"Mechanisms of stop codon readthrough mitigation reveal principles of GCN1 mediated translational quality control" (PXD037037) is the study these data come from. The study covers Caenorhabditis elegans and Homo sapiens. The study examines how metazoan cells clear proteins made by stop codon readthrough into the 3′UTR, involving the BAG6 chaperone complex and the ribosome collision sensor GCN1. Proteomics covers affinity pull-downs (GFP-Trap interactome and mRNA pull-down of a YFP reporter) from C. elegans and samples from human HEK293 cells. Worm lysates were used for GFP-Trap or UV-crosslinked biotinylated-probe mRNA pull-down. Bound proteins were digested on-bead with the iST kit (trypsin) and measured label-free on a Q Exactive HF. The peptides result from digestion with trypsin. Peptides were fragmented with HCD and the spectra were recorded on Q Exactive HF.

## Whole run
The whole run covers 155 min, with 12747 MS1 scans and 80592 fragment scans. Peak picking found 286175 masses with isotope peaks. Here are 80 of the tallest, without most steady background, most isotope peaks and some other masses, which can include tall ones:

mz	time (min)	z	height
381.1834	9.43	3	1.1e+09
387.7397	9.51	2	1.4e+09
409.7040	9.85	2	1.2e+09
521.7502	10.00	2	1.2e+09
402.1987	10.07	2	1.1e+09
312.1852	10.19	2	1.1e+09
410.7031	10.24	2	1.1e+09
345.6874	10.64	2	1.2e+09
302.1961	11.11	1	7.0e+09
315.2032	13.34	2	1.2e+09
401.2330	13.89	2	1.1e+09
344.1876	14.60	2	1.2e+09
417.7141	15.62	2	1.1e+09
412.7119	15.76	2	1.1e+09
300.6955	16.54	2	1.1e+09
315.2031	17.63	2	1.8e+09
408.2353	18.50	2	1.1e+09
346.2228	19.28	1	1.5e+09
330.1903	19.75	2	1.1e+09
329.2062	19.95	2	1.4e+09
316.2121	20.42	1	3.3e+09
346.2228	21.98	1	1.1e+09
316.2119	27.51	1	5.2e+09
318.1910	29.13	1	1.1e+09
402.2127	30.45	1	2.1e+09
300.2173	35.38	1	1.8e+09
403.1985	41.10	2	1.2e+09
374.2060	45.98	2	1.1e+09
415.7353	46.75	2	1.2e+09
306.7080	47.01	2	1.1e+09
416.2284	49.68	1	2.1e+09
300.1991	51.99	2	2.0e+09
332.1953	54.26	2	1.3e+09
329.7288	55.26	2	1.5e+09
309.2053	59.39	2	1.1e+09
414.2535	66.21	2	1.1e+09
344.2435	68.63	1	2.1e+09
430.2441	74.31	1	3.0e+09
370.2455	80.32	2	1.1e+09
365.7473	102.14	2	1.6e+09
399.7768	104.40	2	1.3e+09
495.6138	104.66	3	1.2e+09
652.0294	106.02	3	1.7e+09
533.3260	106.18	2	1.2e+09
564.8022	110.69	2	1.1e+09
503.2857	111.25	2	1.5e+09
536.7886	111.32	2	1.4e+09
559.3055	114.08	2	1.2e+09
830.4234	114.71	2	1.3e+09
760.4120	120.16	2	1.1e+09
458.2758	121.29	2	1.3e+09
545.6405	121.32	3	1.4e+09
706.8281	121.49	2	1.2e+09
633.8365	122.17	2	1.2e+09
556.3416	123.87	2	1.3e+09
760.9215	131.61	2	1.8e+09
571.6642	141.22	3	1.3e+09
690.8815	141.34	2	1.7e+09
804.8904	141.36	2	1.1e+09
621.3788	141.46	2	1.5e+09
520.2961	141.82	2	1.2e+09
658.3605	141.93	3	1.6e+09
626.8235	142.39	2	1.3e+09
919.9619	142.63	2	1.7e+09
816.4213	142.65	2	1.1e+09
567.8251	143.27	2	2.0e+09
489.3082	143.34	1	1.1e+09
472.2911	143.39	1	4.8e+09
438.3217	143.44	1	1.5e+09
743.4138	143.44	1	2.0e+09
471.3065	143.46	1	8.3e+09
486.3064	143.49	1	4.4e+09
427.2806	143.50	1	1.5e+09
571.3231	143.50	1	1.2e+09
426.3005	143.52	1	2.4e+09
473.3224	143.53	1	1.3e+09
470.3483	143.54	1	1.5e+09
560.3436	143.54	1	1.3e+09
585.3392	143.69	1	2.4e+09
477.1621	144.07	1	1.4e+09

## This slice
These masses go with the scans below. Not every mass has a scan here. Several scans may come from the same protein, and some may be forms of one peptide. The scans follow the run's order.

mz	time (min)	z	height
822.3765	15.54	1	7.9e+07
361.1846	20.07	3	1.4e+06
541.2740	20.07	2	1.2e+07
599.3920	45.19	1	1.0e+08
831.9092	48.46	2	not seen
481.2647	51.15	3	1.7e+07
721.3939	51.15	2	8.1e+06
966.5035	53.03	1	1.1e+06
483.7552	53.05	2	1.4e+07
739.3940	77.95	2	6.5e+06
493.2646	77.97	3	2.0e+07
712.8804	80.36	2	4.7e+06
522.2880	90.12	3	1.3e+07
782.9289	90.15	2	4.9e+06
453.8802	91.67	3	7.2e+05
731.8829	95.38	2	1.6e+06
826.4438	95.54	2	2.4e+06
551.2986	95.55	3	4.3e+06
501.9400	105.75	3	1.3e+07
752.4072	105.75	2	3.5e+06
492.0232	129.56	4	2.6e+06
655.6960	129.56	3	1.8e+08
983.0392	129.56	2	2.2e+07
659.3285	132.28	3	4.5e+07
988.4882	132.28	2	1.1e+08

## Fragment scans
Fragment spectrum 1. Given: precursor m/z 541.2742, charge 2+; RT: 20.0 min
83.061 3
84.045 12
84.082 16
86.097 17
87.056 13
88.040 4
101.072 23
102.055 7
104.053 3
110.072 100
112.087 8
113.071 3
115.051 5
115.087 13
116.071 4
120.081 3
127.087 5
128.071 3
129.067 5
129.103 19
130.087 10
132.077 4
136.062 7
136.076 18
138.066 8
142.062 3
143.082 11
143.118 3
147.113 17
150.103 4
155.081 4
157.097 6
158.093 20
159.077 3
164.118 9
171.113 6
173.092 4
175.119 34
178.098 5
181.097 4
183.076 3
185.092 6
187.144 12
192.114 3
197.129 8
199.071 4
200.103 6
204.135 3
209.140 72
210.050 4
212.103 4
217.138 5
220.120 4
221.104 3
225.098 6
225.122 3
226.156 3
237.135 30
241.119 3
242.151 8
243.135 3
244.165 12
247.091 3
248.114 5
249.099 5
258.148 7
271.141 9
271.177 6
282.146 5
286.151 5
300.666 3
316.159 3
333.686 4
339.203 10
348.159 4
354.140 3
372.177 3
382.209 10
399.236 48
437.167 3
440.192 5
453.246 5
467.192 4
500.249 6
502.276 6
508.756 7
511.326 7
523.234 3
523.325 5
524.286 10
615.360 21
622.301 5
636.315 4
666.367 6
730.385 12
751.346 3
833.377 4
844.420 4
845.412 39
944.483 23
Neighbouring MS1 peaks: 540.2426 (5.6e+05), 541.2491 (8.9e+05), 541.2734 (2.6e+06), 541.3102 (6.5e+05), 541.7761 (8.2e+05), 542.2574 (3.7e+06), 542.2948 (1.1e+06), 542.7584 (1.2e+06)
Rank 1: HVN[Deamidated]DLAQQR (0.99)
Protein: Paramyosin (unc-15, P10567)
Identified fragments: 84.045 imm(Q-NH3), 86.097 imm(L/I), 88.040 imm(D), 101.072 imm(Q), 110.072 imm(H), 112.087 imm(R-NH3), 158.093 y1-NH3, 175.119 y1, 209.140 a2, 237.135 b2, 286.151 y2-NH3, 467.192 b4, 502.276 y4, 615.360 y5, 730.385 y6, 845.412 y7, 944.483 y8

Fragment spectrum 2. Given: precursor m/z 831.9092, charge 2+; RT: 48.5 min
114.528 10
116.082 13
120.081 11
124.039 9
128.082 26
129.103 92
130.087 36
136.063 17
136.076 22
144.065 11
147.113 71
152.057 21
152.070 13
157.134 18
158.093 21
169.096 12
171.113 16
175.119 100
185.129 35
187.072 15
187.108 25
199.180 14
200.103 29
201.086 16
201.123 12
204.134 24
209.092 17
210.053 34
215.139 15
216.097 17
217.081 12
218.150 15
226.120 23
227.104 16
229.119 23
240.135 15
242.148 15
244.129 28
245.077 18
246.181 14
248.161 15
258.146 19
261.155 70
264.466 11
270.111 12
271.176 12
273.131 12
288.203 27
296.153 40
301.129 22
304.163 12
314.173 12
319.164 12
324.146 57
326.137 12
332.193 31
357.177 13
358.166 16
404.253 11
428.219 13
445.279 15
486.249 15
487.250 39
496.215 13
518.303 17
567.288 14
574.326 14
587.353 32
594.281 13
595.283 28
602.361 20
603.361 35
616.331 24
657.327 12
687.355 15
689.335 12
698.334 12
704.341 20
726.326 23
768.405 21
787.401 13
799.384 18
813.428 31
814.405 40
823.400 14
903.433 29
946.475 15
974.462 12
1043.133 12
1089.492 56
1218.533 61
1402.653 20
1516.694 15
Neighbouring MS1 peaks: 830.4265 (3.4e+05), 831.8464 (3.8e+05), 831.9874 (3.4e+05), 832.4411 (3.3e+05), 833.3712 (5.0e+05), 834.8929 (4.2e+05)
Rank 1: AAERFEAQAN[Deamidated]ELANK (0.99)
Protein: Paramyosin (unc-15, P10567)
Identified fragments: 120.081 imm(F), 129.103 y1-H2O, 130.087 y1-NH3, 147.113 y1, 244.129 a3, 261.155 y2, 332.193 y3, 428.219 b4, 445.279 y4, 574.326 y5, 687.355 y12-H2O 2+, 689.335 y6, 704.341 b6, 823.400 precursor-NH3 2+, 903.433 b8, 946.475 a9, 974.462 b9, 1089.492 b10, 1218.533 b11, 1402.653 b13, 1516.694 b14

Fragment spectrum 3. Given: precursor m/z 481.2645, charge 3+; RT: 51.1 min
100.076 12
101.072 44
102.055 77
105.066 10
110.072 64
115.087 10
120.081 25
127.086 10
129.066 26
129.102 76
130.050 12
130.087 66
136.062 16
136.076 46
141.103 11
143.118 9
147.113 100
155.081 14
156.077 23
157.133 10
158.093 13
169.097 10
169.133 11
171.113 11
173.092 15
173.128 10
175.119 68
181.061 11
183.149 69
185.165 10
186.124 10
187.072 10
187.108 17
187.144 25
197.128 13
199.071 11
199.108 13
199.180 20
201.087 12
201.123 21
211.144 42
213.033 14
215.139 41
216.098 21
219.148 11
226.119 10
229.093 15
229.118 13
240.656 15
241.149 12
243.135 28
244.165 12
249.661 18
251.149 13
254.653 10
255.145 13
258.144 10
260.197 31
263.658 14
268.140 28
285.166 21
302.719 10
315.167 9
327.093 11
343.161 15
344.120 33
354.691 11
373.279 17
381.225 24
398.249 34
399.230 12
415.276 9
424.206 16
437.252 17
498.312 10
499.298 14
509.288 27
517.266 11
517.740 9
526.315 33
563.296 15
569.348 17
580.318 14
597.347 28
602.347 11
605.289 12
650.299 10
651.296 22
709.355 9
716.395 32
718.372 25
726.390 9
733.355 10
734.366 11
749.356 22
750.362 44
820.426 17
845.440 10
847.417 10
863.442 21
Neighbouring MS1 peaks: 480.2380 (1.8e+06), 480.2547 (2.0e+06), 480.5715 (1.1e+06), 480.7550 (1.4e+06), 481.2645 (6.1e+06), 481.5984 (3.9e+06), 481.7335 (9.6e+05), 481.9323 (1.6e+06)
Rank 1: QRLQAENNDLLK (0.99)
Protein: Paramyosin (unc-15, P10567)
Identified fragments: 101.072 a1, 102.055 imm(E), 129.102 y1-H2O, 130.087 y1-NH3, 147.113 y1, 187.144 y3 2+, 254.653 b4-H2O 2+, 255.145 b4-NH3 2+, 260.197 y2, 263.658 b4 2+, 268.140 b2-NH3, 285.166 b2, 343.161 internal-NDL, 344.120 internal-NND, 354.691 b6-H2O 2+, 373.279 y3, 381.225 b3-NH3, 398.249 b3, 498.312 a4, 509.288 b4-NH3, 526.315 b4, 569.348 a5, 580.318 b5-NH3, 597.347 b5, 602.347 y5, 709.355 b6-NH3, 716.395 y6, 726.390 b6, 845.440 y7

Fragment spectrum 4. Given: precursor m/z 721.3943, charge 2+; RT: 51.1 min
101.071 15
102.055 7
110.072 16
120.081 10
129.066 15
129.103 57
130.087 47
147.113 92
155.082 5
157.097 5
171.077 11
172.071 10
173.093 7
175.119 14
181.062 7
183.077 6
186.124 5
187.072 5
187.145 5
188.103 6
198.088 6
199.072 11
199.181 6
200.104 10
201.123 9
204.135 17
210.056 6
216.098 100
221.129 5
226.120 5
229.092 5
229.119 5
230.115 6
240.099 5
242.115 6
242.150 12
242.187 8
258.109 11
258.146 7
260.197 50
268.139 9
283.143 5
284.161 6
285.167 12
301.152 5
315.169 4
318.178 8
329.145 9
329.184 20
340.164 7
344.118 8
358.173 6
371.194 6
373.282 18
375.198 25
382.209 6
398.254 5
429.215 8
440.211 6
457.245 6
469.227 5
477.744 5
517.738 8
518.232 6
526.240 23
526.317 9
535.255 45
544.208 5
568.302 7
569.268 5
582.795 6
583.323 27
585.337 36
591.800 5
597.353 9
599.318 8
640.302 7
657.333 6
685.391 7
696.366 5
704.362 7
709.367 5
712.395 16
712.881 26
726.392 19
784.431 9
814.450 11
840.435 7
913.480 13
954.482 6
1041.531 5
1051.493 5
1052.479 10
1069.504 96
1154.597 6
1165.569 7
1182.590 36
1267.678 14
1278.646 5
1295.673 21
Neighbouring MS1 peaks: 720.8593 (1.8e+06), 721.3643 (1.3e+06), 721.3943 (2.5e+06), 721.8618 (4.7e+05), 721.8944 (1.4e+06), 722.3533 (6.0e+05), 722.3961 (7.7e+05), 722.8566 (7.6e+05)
Same neutral mass as scan 3, in a different charge state and at about the same time. Shared peaks include scan 3's b2, b3, b4, b5, b6, y1, y2 and y3.
Rank 1: QRLQAENNDLLK (0.99)
Protein: Paramyosin (unc-15, P10567)
Identified fragments: 101.071 a1, 102.055 imm(E), 129.103 y1-H2O, 130.087 y1-NH3, 147.113 y1, 200.104 internal-QA, 201.123 internal-DL-CO, 229.092 internal-NN, 229.119 internal-DL, 242.150 internal-LQ, 242.187 y2-H2O, 260.197 y2, 268.139 b2-NH3, 285.167 b2, 329.145 internal-QAE, 344.118 internal-NND, 373.282 y3, 398.254 b3, 469.227 b8-NH3 2+, 477.744 b8 2+, 526.317 b4, 535.255 b9 2+, 582.795 b10-H2O 2+, 591.800 b10 2+, 597.353 b5, 709.367 b6-NH3, 712.395 precursor-H2O 2+, 712.881 precursor-NH3 2+, 726.392 b6, 840.435 b7, 954.482 b8, 1051.493 b9-H2O, 1052.479 b9-NH3, 1069.504 b9, 1154.597 a10, 1165.569 b10-NH3, 1182.590 b10, 1267.678 a11, 1278.646 b11-NH3, 1295.673 b11

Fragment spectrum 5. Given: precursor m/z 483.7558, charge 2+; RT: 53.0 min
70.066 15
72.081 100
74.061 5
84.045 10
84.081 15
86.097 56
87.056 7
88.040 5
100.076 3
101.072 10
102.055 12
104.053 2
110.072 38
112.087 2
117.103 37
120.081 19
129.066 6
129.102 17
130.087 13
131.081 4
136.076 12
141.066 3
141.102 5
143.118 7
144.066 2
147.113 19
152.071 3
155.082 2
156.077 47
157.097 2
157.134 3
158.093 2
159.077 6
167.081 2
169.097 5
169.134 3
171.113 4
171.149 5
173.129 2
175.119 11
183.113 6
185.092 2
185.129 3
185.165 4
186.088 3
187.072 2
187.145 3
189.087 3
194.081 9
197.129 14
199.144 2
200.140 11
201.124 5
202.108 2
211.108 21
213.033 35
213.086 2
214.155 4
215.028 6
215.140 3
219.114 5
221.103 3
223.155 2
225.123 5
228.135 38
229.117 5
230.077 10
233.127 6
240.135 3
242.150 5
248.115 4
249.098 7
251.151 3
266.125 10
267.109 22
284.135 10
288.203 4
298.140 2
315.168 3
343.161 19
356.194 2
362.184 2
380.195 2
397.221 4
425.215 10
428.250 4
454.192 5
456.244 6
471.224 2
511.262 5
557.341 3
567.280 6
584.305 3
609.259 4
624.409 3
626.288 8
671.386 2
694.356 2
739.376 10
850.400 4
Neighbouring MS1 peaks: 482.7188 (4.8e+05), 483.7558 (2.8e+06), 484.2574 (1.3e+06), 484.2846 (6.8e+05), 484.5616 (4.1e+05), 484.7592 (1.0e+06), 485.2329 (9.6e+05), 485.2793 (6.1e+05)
Rank 1: VQLDNLQH (0.99)
Protein: Paramyosin (unc-15, P10567)
Identified fragments: 72.081 imm(V), 84.045 imm(Q-NH3), 86.097 imm(L/I), 87.056 imm(N), 88.040 imm(D), 101.072 imm(Q), 110.072 imm(H), 156.077 y1, 200.140 a2, 201.124 internal-LD-CO, 211.108 b2-NH3, 214.155 internal-QL-CO, 228.135 b2, 229.117 internal-LD, 230.077 internal-DN, 242.150 internal-QL, 266.125 y2-H2O, 267.109 y2-NH3, 284.135 y2, 343.161 internal-LDN, 356.194 internal-NLQ, 380.195 y3-NH3, 397.221 y3, 425.215 y7-H2O 2+, 428.250 a4, 456.244 b4, 471.224 internal-QLDN, 511.262 y4, 609.259 y5-NH3, 626.288 y5, 739.376 y6, 850.400 y7-NH3

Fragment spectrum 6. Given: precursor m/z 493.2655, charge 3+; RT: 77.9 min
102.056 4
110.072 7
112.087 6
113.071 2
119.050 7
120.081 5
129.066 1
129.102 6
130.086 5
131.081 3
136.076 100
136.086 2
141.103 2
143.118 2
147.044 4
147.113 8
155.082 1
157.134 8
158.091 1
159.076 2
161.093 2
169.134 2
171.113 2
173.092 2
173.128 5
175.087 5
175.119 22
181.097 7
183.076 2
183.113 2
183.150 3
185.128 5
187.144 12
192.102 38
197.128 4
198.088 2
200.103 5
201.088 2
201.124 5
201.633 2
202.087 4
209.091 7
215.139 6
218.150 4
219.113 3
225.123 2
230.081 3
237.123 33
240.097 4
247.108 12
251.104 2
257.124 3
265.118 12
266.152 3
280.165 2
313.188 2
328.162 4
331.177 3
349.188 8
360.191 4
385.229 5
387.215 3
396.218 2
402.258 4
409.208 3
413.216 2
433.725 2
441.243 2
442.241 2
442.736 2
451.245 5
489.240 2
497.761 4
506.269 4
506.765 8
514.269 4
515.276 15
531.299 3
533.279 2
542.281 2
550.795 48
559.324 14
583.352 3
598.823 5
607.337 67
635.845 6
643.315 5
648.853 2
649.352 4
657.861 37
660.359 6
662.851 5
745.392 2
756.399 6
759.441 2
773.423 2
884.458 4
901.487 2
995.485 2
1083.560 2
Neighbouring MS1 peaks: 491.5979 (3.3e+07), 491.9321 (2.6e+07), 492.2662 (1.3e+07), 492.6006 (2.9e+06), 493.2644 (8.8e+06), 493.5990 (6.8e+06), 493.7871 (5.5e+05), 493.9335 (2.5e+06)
Rank 1: YTLAQQLEEARR (0.99)
Protein: Paramyosin (unc-15, P10567)
Identified fragments: 102.056 imm(E), 112.087 imm(R-NH3), 136.076 imm(Y), 157.134 internal-LA-CO, 158.091 y1-NH3, 173.092 internal-EA-CO, 175.119 y1, 183.076 internal-EA-H2O, 185.128 internal-LA, 187.144 internal-TL-CO, 197.128 internal-TL-H2O, 200.103 internal-AQ, 201.088 internal-EA, 201.633 y3 2+, 215.139 internal-TL, 237.123 a2, 247.108 b2-H2O, 257.124 internal-QQ, 265.118 b2, 266.152 y4 2+, 313.188 internal-LAQ, 328.162 internal-AQQ, 360.191 b3-H2O, 385.229 y3-NH3, 387.215 y6 2+, 402.258 y3, 441.243 internal-LAQQ, 442.241 y7-H2O 2+, 442.736 y7-NH3 2+, 451.245 y7 2+, 506.269 y8-H2O 2+, 506.765 y8-NH3 2+, 514.269 y4-NH3, 515.276 y8 2+, 531.299 y4, 542.281 y9-NH3 2+, 550.795 y9 2+, 598.823 y10-NH3 2+, 607.337 y10 2+, 643.315 y5-NH3, 648.853 y11-H2O 2+, 649.352 y11-NH3 2+, 657.861 y11 2+, 756.399 y6-NH3, 773.423 y6, 884.458 y7-NH3, 901.487 y7, 1083.560 y9-NH3

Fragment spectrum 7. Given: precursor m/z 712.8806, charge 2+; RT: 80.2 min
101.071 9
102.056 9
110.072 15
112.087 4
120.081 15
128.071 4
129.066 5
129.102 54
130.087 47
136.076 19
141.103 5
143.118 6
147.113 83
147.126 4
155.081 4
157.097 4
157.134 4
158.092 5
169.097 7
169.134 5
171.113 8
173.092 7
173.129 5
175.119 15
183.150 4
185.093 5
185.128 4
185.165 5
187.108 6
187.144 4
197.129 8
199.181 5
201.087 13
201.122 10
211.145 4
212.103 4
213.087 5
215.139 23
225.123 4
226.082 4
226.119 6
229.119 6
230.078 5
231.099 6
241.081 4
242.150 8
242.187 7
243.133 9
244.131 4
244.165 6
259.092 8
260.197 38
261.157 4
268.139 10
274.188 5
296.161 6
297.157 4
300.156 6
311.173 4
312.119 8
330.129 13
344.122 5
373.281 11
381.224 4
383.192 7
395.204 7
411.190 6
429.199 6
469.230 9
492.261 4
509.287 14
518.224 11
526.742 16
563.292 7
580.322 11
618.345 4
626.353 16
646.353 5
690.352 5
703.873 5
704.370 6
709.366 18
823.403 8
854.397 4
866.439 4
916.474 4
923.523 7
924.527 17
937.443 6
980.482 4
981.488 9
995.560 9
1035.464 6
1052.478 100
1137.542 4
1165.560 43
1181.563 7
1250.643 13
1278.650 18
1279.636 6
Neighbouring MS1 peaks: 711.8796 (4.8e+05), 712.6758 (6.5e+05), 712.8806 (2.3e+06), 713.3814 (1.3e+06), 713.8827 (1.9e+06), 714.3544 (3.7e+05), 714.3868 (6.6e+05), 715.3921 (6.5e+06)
Against scan 3, this peptide measures about 17.03 Da lighter. Recurring here: scan 3's y1, y2 and y3. Moved by the same mass: scan 3's b2 to 268.139, b3 to 381.224, b4 to 509.287, b5 to 580.322, b6 to 709.366.
Rank 1: [Gln->pyro-Glu]-QRLQAENNDLLK (0.99)
Protein: Paramyosin (unc-15, P10567)
Identified fragments: 101.071 imm(Q), 102.056 imm(E), 112.087 imm(R-NH3), 129.102 y1-H2O, 130.087 y1-NH3, 147.113 y1, 173.092 internal-AE-CO, 201.087 internal-AE, 201.122 internal-DL-CO, 229.119 internal-DL, 230.078 internal-ND, 242.150 internal-LQ, 242.187 y2-H2O, 260.197 y2, 268.139 b2, 344.122 internal-NND, 373.281 y3, 381.224 b3, 469.230 b8 2+, 492.261 b4-NH3, 509.287 b4, 518.224 b9-NH3 2+, 526.742 b9 2+, 563.292 b5-NH3, 580.322 b5, 703.873 precursor-H2O 2+, 704.370 precursor-NH3 2+, 709.366 b6, 823.403 b7, 916.474 y8, 937.443 b8, 1035.464 b9-NH3, 1052.478 b9, 1165.560 b10, 1250.643 a11, 1278.650 b11

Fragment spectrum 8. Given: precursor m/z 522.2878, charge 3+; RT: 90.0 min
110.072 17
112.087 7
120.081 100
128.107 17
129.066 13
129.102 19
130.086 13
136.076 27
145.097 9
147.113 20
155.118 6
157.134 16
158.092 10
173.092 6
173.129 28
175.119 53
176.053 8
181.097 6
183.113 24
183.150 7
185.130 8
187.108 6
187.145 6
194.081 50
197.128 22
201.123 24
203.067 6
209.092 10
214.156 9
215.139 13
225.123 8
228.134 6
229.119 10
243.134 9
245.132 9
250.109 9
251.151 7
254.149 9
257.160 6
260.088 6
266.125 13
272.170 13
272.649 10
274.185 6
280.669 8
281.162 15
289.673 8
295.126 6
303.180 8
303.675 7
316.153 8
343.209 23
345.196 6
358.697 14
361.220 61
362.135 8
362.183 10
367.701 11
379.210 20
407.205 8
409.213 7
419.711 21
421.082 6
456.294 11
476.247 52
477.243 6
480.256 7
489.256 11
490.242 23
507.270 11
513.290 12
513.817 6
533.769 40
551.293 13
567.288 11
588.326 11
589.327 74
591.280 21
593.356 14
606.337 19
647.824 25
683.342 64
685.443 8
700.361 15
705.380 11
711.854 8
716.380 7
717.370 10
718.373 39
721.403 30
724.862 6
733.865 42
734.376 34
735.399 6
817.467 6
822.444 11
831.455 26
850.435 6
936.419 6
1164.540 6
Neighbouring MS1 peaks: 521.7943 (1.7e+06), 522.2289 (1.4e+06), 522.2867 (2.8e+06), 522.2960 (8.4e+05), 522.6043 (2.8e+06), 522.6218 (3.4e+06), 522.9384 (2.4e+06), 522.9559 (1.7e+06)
Rank 1: QLHQVQLELDSVR (0.99)
Protein: Paramyosin (unc-15, P10567)
Identified fragments: 110.072 imm(H), 112.087 imm(R-NH3), 158.092 y1-NH3, 175.119 y1, 214.156 a2, 225.123 b2-NH3, 245.132 b4-H2O 2+, 257.160 y2-NH3, 274.185 y2, 303.675 b5 2+, 316.153 internal-LDS, 343.209 y3-H2O, 358.697 b6-H2O 2+, 361.220 y3, 362.183 b3-NH3, 367.701 b6 2+, 379.210 b3, 476.247 y4, 480.256 y8 2+, 489.256 b4-H2O, 490.242 b4-NH3, 507.270 b4, 588.326 b5-H2O, 589.327 y5, 606.337 b5, 700.361 y6-H2O, 716.380 b6-H2O, 717.370 b6-NH3, 718.373 y6, 831.455 y7

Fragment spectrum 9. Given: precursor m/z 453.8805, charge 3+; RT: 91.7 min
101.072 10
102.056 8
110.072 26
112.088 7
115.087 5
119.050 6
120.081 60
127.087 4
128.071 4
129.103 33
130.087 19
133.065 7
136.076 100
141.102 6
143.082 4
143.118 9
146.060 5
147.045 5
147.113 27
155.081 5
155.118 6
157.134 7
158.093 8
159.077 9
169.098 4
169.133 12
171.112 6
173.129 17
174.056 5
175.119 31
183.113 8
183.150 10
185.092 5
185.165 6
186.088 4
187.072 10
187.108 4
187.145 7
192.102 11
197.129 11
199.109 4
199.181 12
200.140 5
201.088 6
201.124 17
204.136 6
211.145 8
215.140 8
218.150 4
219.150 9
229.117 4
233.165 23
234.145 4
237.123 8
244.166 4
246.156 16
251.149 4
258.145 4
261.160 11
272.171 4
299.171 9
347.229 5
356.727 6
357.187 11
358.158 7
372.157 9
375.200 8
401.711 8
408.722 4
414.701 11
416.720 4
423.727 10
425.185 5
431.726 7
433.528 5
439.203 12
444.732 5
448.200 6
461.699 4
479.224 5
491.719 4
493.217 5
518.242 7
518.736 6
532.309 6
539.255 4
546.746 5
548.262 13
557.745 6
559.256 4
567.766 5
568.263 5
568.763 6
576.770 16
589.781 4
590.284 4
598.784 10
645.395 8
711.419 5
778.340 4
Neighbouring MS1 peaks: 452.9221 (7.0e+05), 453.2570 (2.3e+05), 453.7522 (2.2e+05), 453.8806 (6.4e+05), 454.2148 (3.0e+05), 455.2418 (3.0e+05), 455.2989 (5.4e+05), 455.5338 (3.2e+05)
Compared with scan 6, this peptide measures about 118.15 Da lighter. The peaks in common include scan 6's y1. Shifted by that mass, divided by the ion's charge: scan 6's y9 2+ to 491.719 (y8 2+ here), y10 2+ to 548.262 (y9 2+ here), y11 2+ to 598.784 (y10 2+ here).
Rank 1: YTLAQQLEEAR + a calcium ion in place of two protons (+37.947 Da) (site open) (0.55); or other (0.45)
Protein: Paramyosin (unc-15, P10567), if the peptide is right
Identified fragments: 101.072 imm(Q), 102.056 imm(E), 112.088 imm(R-NH3), 136.076 imm(Y), 158.093 y1-NH3, 175.119 y1, 237.123 a2, 246.156 y2, 357.187 y3-H2O, 375.200 y3, 448.200 precursor-NH3 3+, 491.719 y8 2+, 539.255 y9-H2O 2+, 548.262 y9 2+, 589.781 y10-H2O 2+, 590.284 y10-H2O 2+ M+1, 598.784 y10 2+

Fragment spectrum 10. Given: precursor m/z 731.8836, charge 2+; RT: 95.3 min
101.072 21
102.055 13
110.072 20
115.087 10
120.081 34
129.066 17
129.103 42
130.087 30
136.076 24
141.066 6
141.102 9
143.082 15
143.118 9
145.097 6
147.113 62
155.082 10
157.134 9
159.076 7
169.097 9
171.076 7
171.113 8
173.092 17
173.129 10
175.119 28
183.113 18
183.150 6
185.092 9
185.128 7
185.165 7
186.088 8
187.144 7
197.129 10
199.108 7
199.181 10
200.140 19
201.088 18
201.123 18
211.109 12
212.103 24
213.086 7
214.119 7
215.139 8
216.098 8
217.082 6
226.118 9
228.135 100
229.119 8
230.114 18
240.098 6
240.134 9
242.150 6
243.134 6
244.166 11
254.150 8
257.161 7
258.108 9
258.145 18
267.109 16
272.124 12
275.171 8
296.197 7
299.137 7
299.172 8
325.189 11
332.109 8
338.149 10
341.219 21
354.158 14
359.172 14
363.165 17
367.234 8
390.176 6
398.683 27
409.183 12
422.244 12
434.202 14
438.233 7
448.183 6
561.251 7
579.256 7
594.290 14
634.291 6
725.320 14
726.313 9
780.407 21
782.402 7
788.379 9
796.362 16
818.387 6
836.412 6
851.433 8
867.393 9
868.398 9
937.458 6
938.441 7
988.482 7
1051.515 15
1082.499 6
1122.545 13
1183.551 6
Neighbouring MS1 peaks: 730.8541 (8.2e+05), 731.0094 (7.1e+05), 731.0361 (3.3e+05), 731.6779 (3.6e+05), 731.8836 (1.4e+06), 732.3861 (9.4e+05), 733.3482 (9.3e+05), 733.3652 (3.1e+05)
Rank 1: LNLANTEITQW[Dioxidation]K (0.70); or LNLANTEITW[Dioxidation]QK (0.15); or other (0.15)
The peaks leave doubt about the order of one residue pair.
Protein: Paramyosin (unc-15, P10567), if the peptide is right
Identified fragments for the first candidate: 101.072 imm(Q), 102.055 imm(E), 129.103 y1-H2O, 130.087 y1-NH3, 147.113 y1, 200.140 a2, 211.109 b2-NH3, 228.135 b2, 299.172 internal-NLA, 341.219 b3, 448.183 internal-TQW[Dioxidation], 594.290 y4, 836.412 y6, 937.458 y7, 1051.515 y8, 1122.545 y9

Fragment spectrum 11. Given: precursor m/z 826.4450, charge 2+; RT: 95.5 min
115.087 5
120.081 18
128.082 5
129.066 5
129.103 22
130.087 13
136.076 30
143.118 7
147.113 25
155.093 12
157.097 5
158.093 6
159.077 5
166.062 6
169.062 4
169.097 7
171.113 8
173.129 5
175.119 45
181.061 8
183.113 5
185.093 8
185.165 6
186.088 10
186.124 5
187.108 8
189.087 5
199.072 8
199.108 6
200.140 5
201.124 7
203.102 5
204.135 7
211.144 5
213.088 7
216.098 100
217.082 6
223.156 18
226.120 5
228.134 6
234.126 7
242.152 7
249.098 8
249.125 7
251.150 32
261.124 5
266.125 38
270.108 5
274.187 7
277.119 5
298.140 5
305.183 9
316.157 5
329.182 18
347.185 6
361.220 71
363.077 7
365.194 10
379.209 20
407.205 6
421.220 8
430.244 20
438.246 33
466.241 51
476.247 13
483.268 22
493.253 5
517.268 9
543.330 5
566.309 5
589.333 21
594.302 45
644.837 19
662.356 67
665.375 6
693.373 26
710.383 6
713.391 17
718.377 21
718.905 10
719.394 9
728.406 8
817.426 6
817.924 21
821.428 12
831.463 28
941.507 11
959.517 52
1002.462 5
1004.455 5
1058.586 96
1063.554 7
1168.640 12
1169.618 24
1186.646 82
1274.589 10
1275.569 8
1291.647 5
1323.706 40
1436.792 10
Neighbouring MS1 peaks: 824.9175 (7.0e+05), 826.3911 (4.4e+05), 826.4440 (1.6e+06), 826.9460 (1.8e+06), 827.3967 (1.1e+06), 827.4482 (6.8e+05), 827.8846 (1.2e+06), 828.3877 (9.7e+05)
Compared with scan 8, the neutral mass is about 87.03 Da heavier. Shared peaks include scan 8's y1, y2, y3, y4, y5, y6 and y7. Shifted by that mass: that scan's b3 to 466.241 (b4 here), b4 to 594.302 (b5 here), b5 to 693.373 (b6 here).
Rank 1: SQLHQVQLELDSVR (0.99)
Protein: Paramyosin (unc-15, P10567)
Identified fragments: 158.093 y1-NH3, 169.097 internal-SV-H2O, 175.119 y1, 187.108 internal-SV, 199.072 b2-NH3, 200.140 internal-QV-CO, 216.098 b2, 223.156 internal-LH-CO, 228.134 internal-QV, 242.152 internal-QL, 251.150 internal-LH, 266.125 internal-HQ, 274.187 y2, 329.182 b3, 361.220 y3, 365.194 internal-HQV, 379.209 internal-QLH, 438.246 a4, 466.241 b4, 476.247 y4, 493.253 internal-HQVQ, 566.309 a5, 589.333 y5, 594.302 b5, 662.356 y11 2+, 665.375 a6, 693.373 b6, 710.383 y12-NH3 2+, 718.377 y6, 718.905 y12 2+, 817.924 precursor-NH3 2+, 821.428 b7, 831.463 y7, 941.507 y8-H2O, 959.517 y8, 1058.586 y9, 1063.554 b9, 1168.640 y10-H2O, 1169.618 y10-NH3, 1186.646 y10, 1323.706 y11, 1436.792 y12

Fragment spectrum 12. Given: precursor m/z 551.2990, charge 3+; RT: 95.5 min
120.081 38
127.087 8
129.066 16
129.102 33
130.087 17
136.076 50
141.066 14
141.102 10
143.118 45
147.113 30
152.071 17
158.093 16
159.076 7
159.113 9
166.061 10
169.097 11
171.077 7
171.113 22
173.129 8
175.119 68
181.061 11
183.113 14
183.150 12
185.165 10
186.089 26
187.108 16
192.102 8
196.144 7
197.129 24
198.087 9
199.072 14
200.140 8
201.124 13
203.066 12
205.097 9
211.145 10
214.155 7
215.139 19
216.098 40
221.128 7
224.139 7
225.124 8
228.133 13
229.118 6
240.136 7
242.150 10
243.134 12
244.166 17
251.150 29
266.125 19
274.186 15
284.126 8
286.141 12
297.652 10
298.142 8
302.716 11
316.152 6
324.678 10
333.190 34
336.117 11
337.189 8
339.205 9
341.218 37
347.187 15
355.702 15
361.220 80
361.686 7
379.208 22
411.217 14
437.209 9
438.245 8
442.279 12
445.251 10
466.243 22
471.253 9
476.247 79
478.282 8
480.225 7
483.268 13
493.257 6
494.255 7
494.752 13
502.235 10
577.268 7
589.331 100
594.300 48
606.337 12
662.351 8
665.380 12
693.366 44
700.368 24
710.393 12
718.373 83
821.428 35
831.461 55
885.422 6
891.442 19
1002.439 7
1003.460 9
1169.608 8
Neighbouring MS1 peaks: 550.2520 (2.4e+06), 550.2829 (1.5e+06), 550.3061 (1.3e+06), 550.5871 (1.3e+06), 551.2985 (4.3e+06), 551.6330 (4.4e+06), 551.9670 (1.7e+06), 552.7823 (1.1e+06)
Same neutral mass as scan 11, at another charge and at about the same time. The peaks in common include that scan's y1, y2, y3, y4, y5, y6, y7 and y11 2+.
Rank 1: SQLHQVQLELDSVR (0.99)
Protein: Paramyosin (unc-15, P10567)
Identified fragments: 158.093 y1-NH3, 159.113 internal-SV-CO, 169.097 internal-SV-H2O, 175.119 y1, 187.108 internal-SV, 198.087 b2-H2O, 199.072 b2-NH3, 200.140 internal-QV-CO, 201.124 internal-LD-CO, 203.066 internal-DS, 214.155 internal-QL-CO, 215.139 internal-LE-CO, 216.098 b2, 225.124 internal-LE-H2O, 228.133 internal-QV, 229.118 internal-LD, 242.150 internal-QL, 243.134 internal-LE, 251.150 internal-LH, 266.125 internal-HQ, 274.186 y2, 297.652 b5 2+, 298.142 internal-LDS-H2O, 316.152 internal-LDS, 341.218 internal-VQL, 347.187 b6 2+, 361.220 y3, 379.208 internal-QLH, 411.217 b7 2+, 438.245 a4, 466.243 b4, 471.253 y8-H2O 2+, 476.247 y4, 577.268 b5-NH3, 589.331 y5, 594.300 b5, 662.351 y11 2+, 693.366 b6, 700.368 y6-H2O, 718.373 y6, 821.428 b7, 831.461 y7, 1169.608 y10-NH3

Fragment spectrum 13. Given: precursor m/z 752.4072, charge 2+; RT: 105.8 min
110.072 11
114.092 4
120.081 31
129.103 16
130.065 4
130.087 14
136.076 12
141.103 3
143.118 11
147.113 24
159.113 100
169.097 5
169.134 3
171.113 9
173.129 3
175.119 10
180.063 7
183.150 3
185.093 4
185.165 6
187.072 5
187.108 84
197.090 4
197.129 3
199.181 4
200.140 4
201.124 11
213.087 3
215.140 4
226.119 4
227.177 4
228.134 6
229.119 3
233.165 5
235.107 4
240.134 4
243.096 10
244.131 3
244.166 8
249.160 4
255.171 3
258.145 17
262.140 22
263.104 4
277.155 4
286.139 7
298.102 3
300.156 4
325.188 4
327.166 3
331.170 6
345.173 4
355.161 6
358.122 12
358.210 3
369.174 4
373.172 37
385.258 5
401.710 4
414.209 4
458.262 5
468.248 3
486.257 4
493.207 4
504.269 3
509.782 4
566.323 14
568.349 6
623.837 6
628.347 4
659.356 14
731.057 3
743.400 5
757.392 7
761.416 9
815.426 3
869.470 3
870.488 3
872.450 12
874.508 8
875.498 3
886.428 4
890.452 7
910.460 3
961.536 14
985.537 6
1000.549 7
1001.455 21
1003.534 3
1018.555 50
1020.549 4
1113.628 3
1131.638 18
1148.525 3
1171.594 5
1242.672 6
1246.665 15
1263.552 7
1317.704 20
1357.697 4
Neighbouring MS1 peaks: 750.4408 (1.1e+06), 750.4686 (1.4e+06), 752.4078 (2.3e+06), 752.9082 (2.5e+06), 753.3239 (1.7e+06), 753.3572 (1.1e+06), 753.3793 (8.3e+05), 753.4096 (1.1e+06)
Rank 1: SVADLGSLTRLEDK (0.99)
Protein: Paramyosin (unc-15, P10567)
Identified fragments: 129.103 y1-H2O, 130.087 y1-NH3, 143.118 internal-VA-CO, 147.113 y1, 159.113 a2, 169.097 b2-H2O, 171.113 internal-VA, 173.129 internal-SL-CO, 187.072 internal-AD, 187.108 b2, 197.129 internal-LT-H2O, 201.124 internal-SL, 215.140 internal-LT, 229.119 internal-DL, 240.134 b3-H2O, 244.131 y2-H2O, 258.145 b3, 262.140 y2, 286.139 internal-VAD, 300.156 internal-ADL, 355.161 b4-H2O, 373.172 b4, 458.262 a5, 468.248 b5-H2O, 486.257 b5, 504.269 y4, 509.782 y9 2+, 566.323 y10 2+, 623.837 y11 2+, 659.356 y12 2+, 743.400 b8, 761.416 y6, 874.508 y7, 961.536 y8, 1000.549 b10, 1018.555 y9, 1113.628 b11, 1131.638 y10, 1242.672 b12, 1246.665 y11, 1317.704 y12, 1357.697 b13

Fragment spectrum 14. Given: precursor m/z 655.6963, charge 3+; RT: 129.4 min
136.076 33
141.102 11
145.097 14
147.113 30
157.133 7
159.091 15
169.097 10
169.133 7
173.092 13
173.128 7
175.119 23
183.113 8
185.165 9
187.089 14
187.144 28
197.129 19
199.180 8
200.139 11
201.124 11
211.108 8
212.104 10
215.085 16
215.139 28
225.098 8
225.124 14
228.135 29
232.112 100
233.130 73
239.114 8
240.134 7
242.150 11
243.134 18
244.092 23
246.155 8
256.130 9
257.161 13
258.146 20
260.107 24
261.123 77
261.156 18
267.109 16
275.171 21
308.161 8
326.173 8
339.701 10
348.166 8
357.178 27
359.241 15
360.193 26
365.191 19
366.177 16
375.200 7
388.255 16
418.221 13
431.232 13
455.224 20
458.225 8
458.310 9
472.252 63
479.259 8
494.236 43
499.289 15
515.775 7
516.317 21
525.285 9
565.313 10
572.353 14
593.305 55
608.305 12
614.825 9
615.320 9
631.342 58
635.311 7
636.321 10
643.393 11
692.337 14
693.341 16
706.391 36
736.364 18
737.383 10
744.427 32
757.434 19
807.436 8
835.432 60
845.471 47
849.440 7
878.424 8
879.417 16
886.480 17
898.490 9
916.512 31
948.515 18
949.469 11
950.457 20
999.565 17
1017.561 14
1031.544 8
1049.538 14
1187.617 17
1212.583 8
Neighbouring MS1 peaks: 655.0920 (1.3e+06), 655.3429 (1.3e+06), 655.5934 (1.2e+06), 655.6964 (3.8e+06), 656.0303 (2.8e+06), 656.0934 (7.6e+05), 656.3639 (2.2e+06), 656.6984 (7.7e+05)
Rank 1: VQHEVIELTATIDQLQK (0.99)
Protein: Paramyosin (unc-15, P10567)
Identified fragments: 147.113 y1, 200.139 a2, 211.108 b2-NH3, 228.135 b2, 257.161 y2-H2O, 258.146 y2-NH3, 275.171 y2, 348.166 b3-NH3, 357.178 internal-IDQ, 365.191 b3, 366.177 internal-HEV, 388.255 y3, 418.221 b7 2+, 458.225 internal-TIDQ, 479.259 internal-HEVI, 494.236 b4, 499.289 y4-NH3, 516.317 y4, 525.285 b9 2+, 565.313 a5, 593.305 b5, 631.342 y5, 706.391 b6, 744.427 y6, 807.436 a7, 835.432 b7, 845.471 y7, 916.512 y8, 948.515 b8, 1017.561 y9, 1031.544 b9-H2O

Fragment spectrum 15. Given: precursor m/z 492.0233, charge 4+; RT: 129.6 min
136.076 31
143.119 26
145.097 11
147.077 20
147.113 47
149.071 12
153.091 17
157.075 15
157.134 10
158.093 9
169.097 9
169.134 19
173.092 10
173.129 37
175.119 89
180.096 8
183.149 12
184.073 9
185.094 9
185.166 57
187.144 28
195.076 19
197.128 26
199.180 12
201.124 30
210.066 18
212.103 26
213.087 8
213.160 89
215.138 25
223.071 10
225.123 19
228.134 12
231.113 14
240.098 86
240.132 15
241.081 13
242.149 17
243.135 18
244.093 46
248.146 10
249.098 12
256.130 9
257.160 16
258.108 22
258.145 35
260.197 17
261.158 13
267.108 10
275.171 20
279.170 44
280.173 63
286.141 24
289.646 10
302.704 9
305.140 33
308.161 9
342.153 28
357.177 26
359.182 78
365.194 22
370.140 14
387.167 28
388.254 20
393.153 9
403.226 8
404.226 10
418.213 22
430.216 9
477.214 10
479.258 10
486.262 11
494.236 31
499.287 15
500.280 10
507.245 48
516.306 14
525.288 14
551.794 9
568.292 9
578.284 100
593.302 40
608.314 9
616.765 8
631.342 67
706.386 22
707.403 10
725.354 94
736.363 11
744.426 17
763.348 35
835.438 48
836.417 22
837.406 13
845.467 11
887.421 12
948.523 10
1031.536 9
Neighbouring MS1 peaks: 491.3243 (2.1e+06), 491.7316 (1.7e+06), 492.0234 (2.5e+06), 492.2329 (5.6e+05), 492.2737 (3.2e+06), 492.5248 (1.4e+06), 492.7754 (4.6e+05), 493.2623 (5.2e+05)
The same neutral mass as scan 14, at another charge and at about the same time. Recurring here: that scan's b9 2+, y1, y2, y3, y4, y5, y6 and y7.
Rank 1: VQHEVIELTATIDQLQK (0.99)
Protein: Paramyosin (unc-15, P10567)
Identified fragments: 147.113 y1, 228.134 b2, 257.160 y2-H2O, 258.145 y2-NH3, 275.171 y2, 357.177 internal-IDQ, 365.194 b3, 388.254 y3, 418.213 b7 2+, 477.214 b4-NH3, 494.236 b4, 499.287 y4-NH3, 500.280 y9-H2O 2+, 516.306 y4, 525.288 b9 2+, 551.794 b10-H2O 2+, 593.302 b5, 631.342 y5, 706.386 b6, 744.426 y6, 835.438 b7, 845.467 y7, 948.523 b8, 1031.536 b9-H2O

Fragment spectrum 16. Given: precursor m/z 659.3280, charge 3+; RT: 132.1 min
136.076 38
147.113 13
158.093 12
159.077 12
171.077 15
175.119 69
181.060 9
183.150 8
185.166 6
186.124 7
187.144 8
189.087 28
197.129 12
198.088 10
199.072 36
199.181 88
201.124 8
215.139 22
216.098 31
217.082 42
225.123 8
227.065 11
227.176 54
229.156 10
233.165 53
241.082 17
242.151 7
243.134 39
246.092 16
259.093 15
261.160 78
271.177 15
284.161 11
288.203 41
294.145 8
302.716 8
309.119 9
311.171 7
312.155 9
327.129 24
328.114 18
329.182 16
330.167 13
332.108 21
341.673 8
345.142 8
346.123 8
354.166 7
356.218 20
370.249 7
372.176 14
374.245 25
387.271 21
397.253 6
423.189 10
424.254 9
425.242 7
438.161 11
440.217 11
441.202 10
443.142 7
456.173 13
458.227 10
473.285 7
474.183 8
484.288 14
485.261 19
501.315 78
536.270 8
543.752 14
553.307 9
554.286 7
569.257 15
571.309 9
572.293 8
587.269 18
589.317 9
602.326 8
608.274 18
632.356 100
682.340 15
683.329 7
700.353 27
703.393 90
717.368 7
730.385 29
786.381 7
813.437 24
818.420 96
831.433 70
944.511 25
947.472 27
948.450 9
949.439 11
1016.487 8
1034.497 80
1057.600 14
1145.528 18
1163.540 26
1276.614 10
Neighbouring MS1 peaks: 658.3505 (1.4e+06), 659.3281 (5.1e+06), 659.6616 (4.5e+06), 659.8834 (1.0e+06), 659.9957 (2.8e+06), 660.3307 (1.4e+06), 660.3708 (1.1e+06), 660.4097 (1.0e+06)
Rank 1: LLEESQLESEDAMNVLR (0.99)
Protein: Paramyosin (unc-15, P10567)
Identified fragments: 158.093 y1-NH3, 175.119 y1, 189.087 internal-ES-CO, 198.088 internal-SQ-H2O, 199.072 internal-ES-H2O, 199.181 a2, 215.139 internal-LE-CO, 216.098 internal-SQ, 217.082 internal-ES, 225.123 internal-LE-H2O, 227.176 b2, 241.082 internal-EE-H2O, 242.151 internal-QL, 243.134 internal-LE, 246.092 internal-MN, 259.093 internal-EE, 271.177 y2-NH3, 288.203 y2, 311.171 internal-SQL-H2O, 312.155 internal-LES-H2O, 327.129 internal-ESQ-H2O, 328.114 internal-EES-H2O, 329.182 internal-SQL, 330.167 internal-LES, 332.108 internal-SED, 345.142 internal-ESQ, 346.123 internal-EES, 354.166 internal-LEE-H2O, 356.218 b3, 370.249 y3-NH3, 372.176 internal-LEE, 387.271 y3, 458.227 internal-ESQL, 474.183 internal-EESQ, 484.288 y4-NH3, 485.261 b4, 501.315 y4, 554.286 b5-H2O, 572.293 b5, 632.356 y5, 682.340 b6-H2O, 683.329 b6-NH3, 700.353 b6, 703.393 y6, 813.437 b7, 818.420 y7, 1016.487 y9-H2O, 1034.497 y9, 1145.528 y10-H2O, 1163.540 y10, 1276.614 y11

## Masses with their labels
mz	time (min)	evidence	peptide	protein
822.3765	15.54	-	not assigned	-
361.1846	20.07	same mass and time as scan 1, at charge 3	HVN[Deamidated]DLAQQR	unc-15
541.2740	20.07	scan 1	HVN[Deamidated]DLAQQR	unc-15
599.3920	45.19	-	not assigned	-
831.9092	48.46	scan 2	AAERFEAQAN[Deamidated]ELANK	unc-15
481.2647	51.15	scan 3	QRLQAENNDLLK	unc-15
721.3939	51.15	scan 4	QRLQAENNDLLK	unc-15
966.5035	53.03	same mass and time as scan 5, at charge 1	VQLDNLQH	unc-15
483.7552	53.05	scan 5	VQLDNLQH	unc-15
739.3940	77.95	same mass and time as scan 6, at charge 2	YTLAQQLEEARR	unc-15
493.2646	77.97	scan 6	YTLAQQLEEARR	unc-15
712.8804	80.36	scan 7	[Gln->pyro-Glu]-QRLQAENNDLLK	unc-15
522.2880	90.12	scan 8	QLHQVQLELDSVR	unc-15
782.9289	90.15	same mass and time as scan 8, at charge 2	QLHQVQLELDSVR	unc-15
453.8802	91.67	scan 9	YTLAQQLEEAR + a calcium ion in place of two protons (+37.947 Da) (site open) (uncertain)	unc-15, if the peptide is right
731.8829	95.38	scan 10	LNLANTEITQW[Dioxidation]K (uncertain)	unc-15, if the peptide is right
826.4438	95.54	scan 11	SQLHQVQLELDSVR	unc-15
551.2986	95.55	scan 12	SQLHQVQLELDSVR	unc-15
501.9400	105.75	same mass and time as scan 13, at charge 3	SVADLGSLTRLEDK	unc-15
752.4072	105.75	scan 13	SVADLGSLTRLEDK	unc-15
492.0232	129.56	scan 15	VQHEVIELTATIDQLQK	unc-15
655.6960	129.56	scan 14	VQHEVIELTATIDQLQK	unc-15
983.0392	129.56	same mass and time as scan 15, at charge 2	VQHEVIELTATIDQLQK	unc-15
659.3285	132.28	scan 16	LLEESQLESEDAMNVLR	unc-15
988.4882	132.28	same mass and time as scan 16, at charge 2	LLEESQLESEDAMNVLR	unc-15

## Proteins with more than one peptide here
- Scans 1, 2, 3, 4, 5, 6, 7, 8, 11, 12, 13, 14, 15 and 16: 10 peptides of Paramyosin (unc-15, P10567). These scans cover residues 28-41, 104-120, 151-167, 175-189, 196-216, 223-230, 233-244 and 258-271 of its 872 residues. Scans 9 and 10 may belong here too.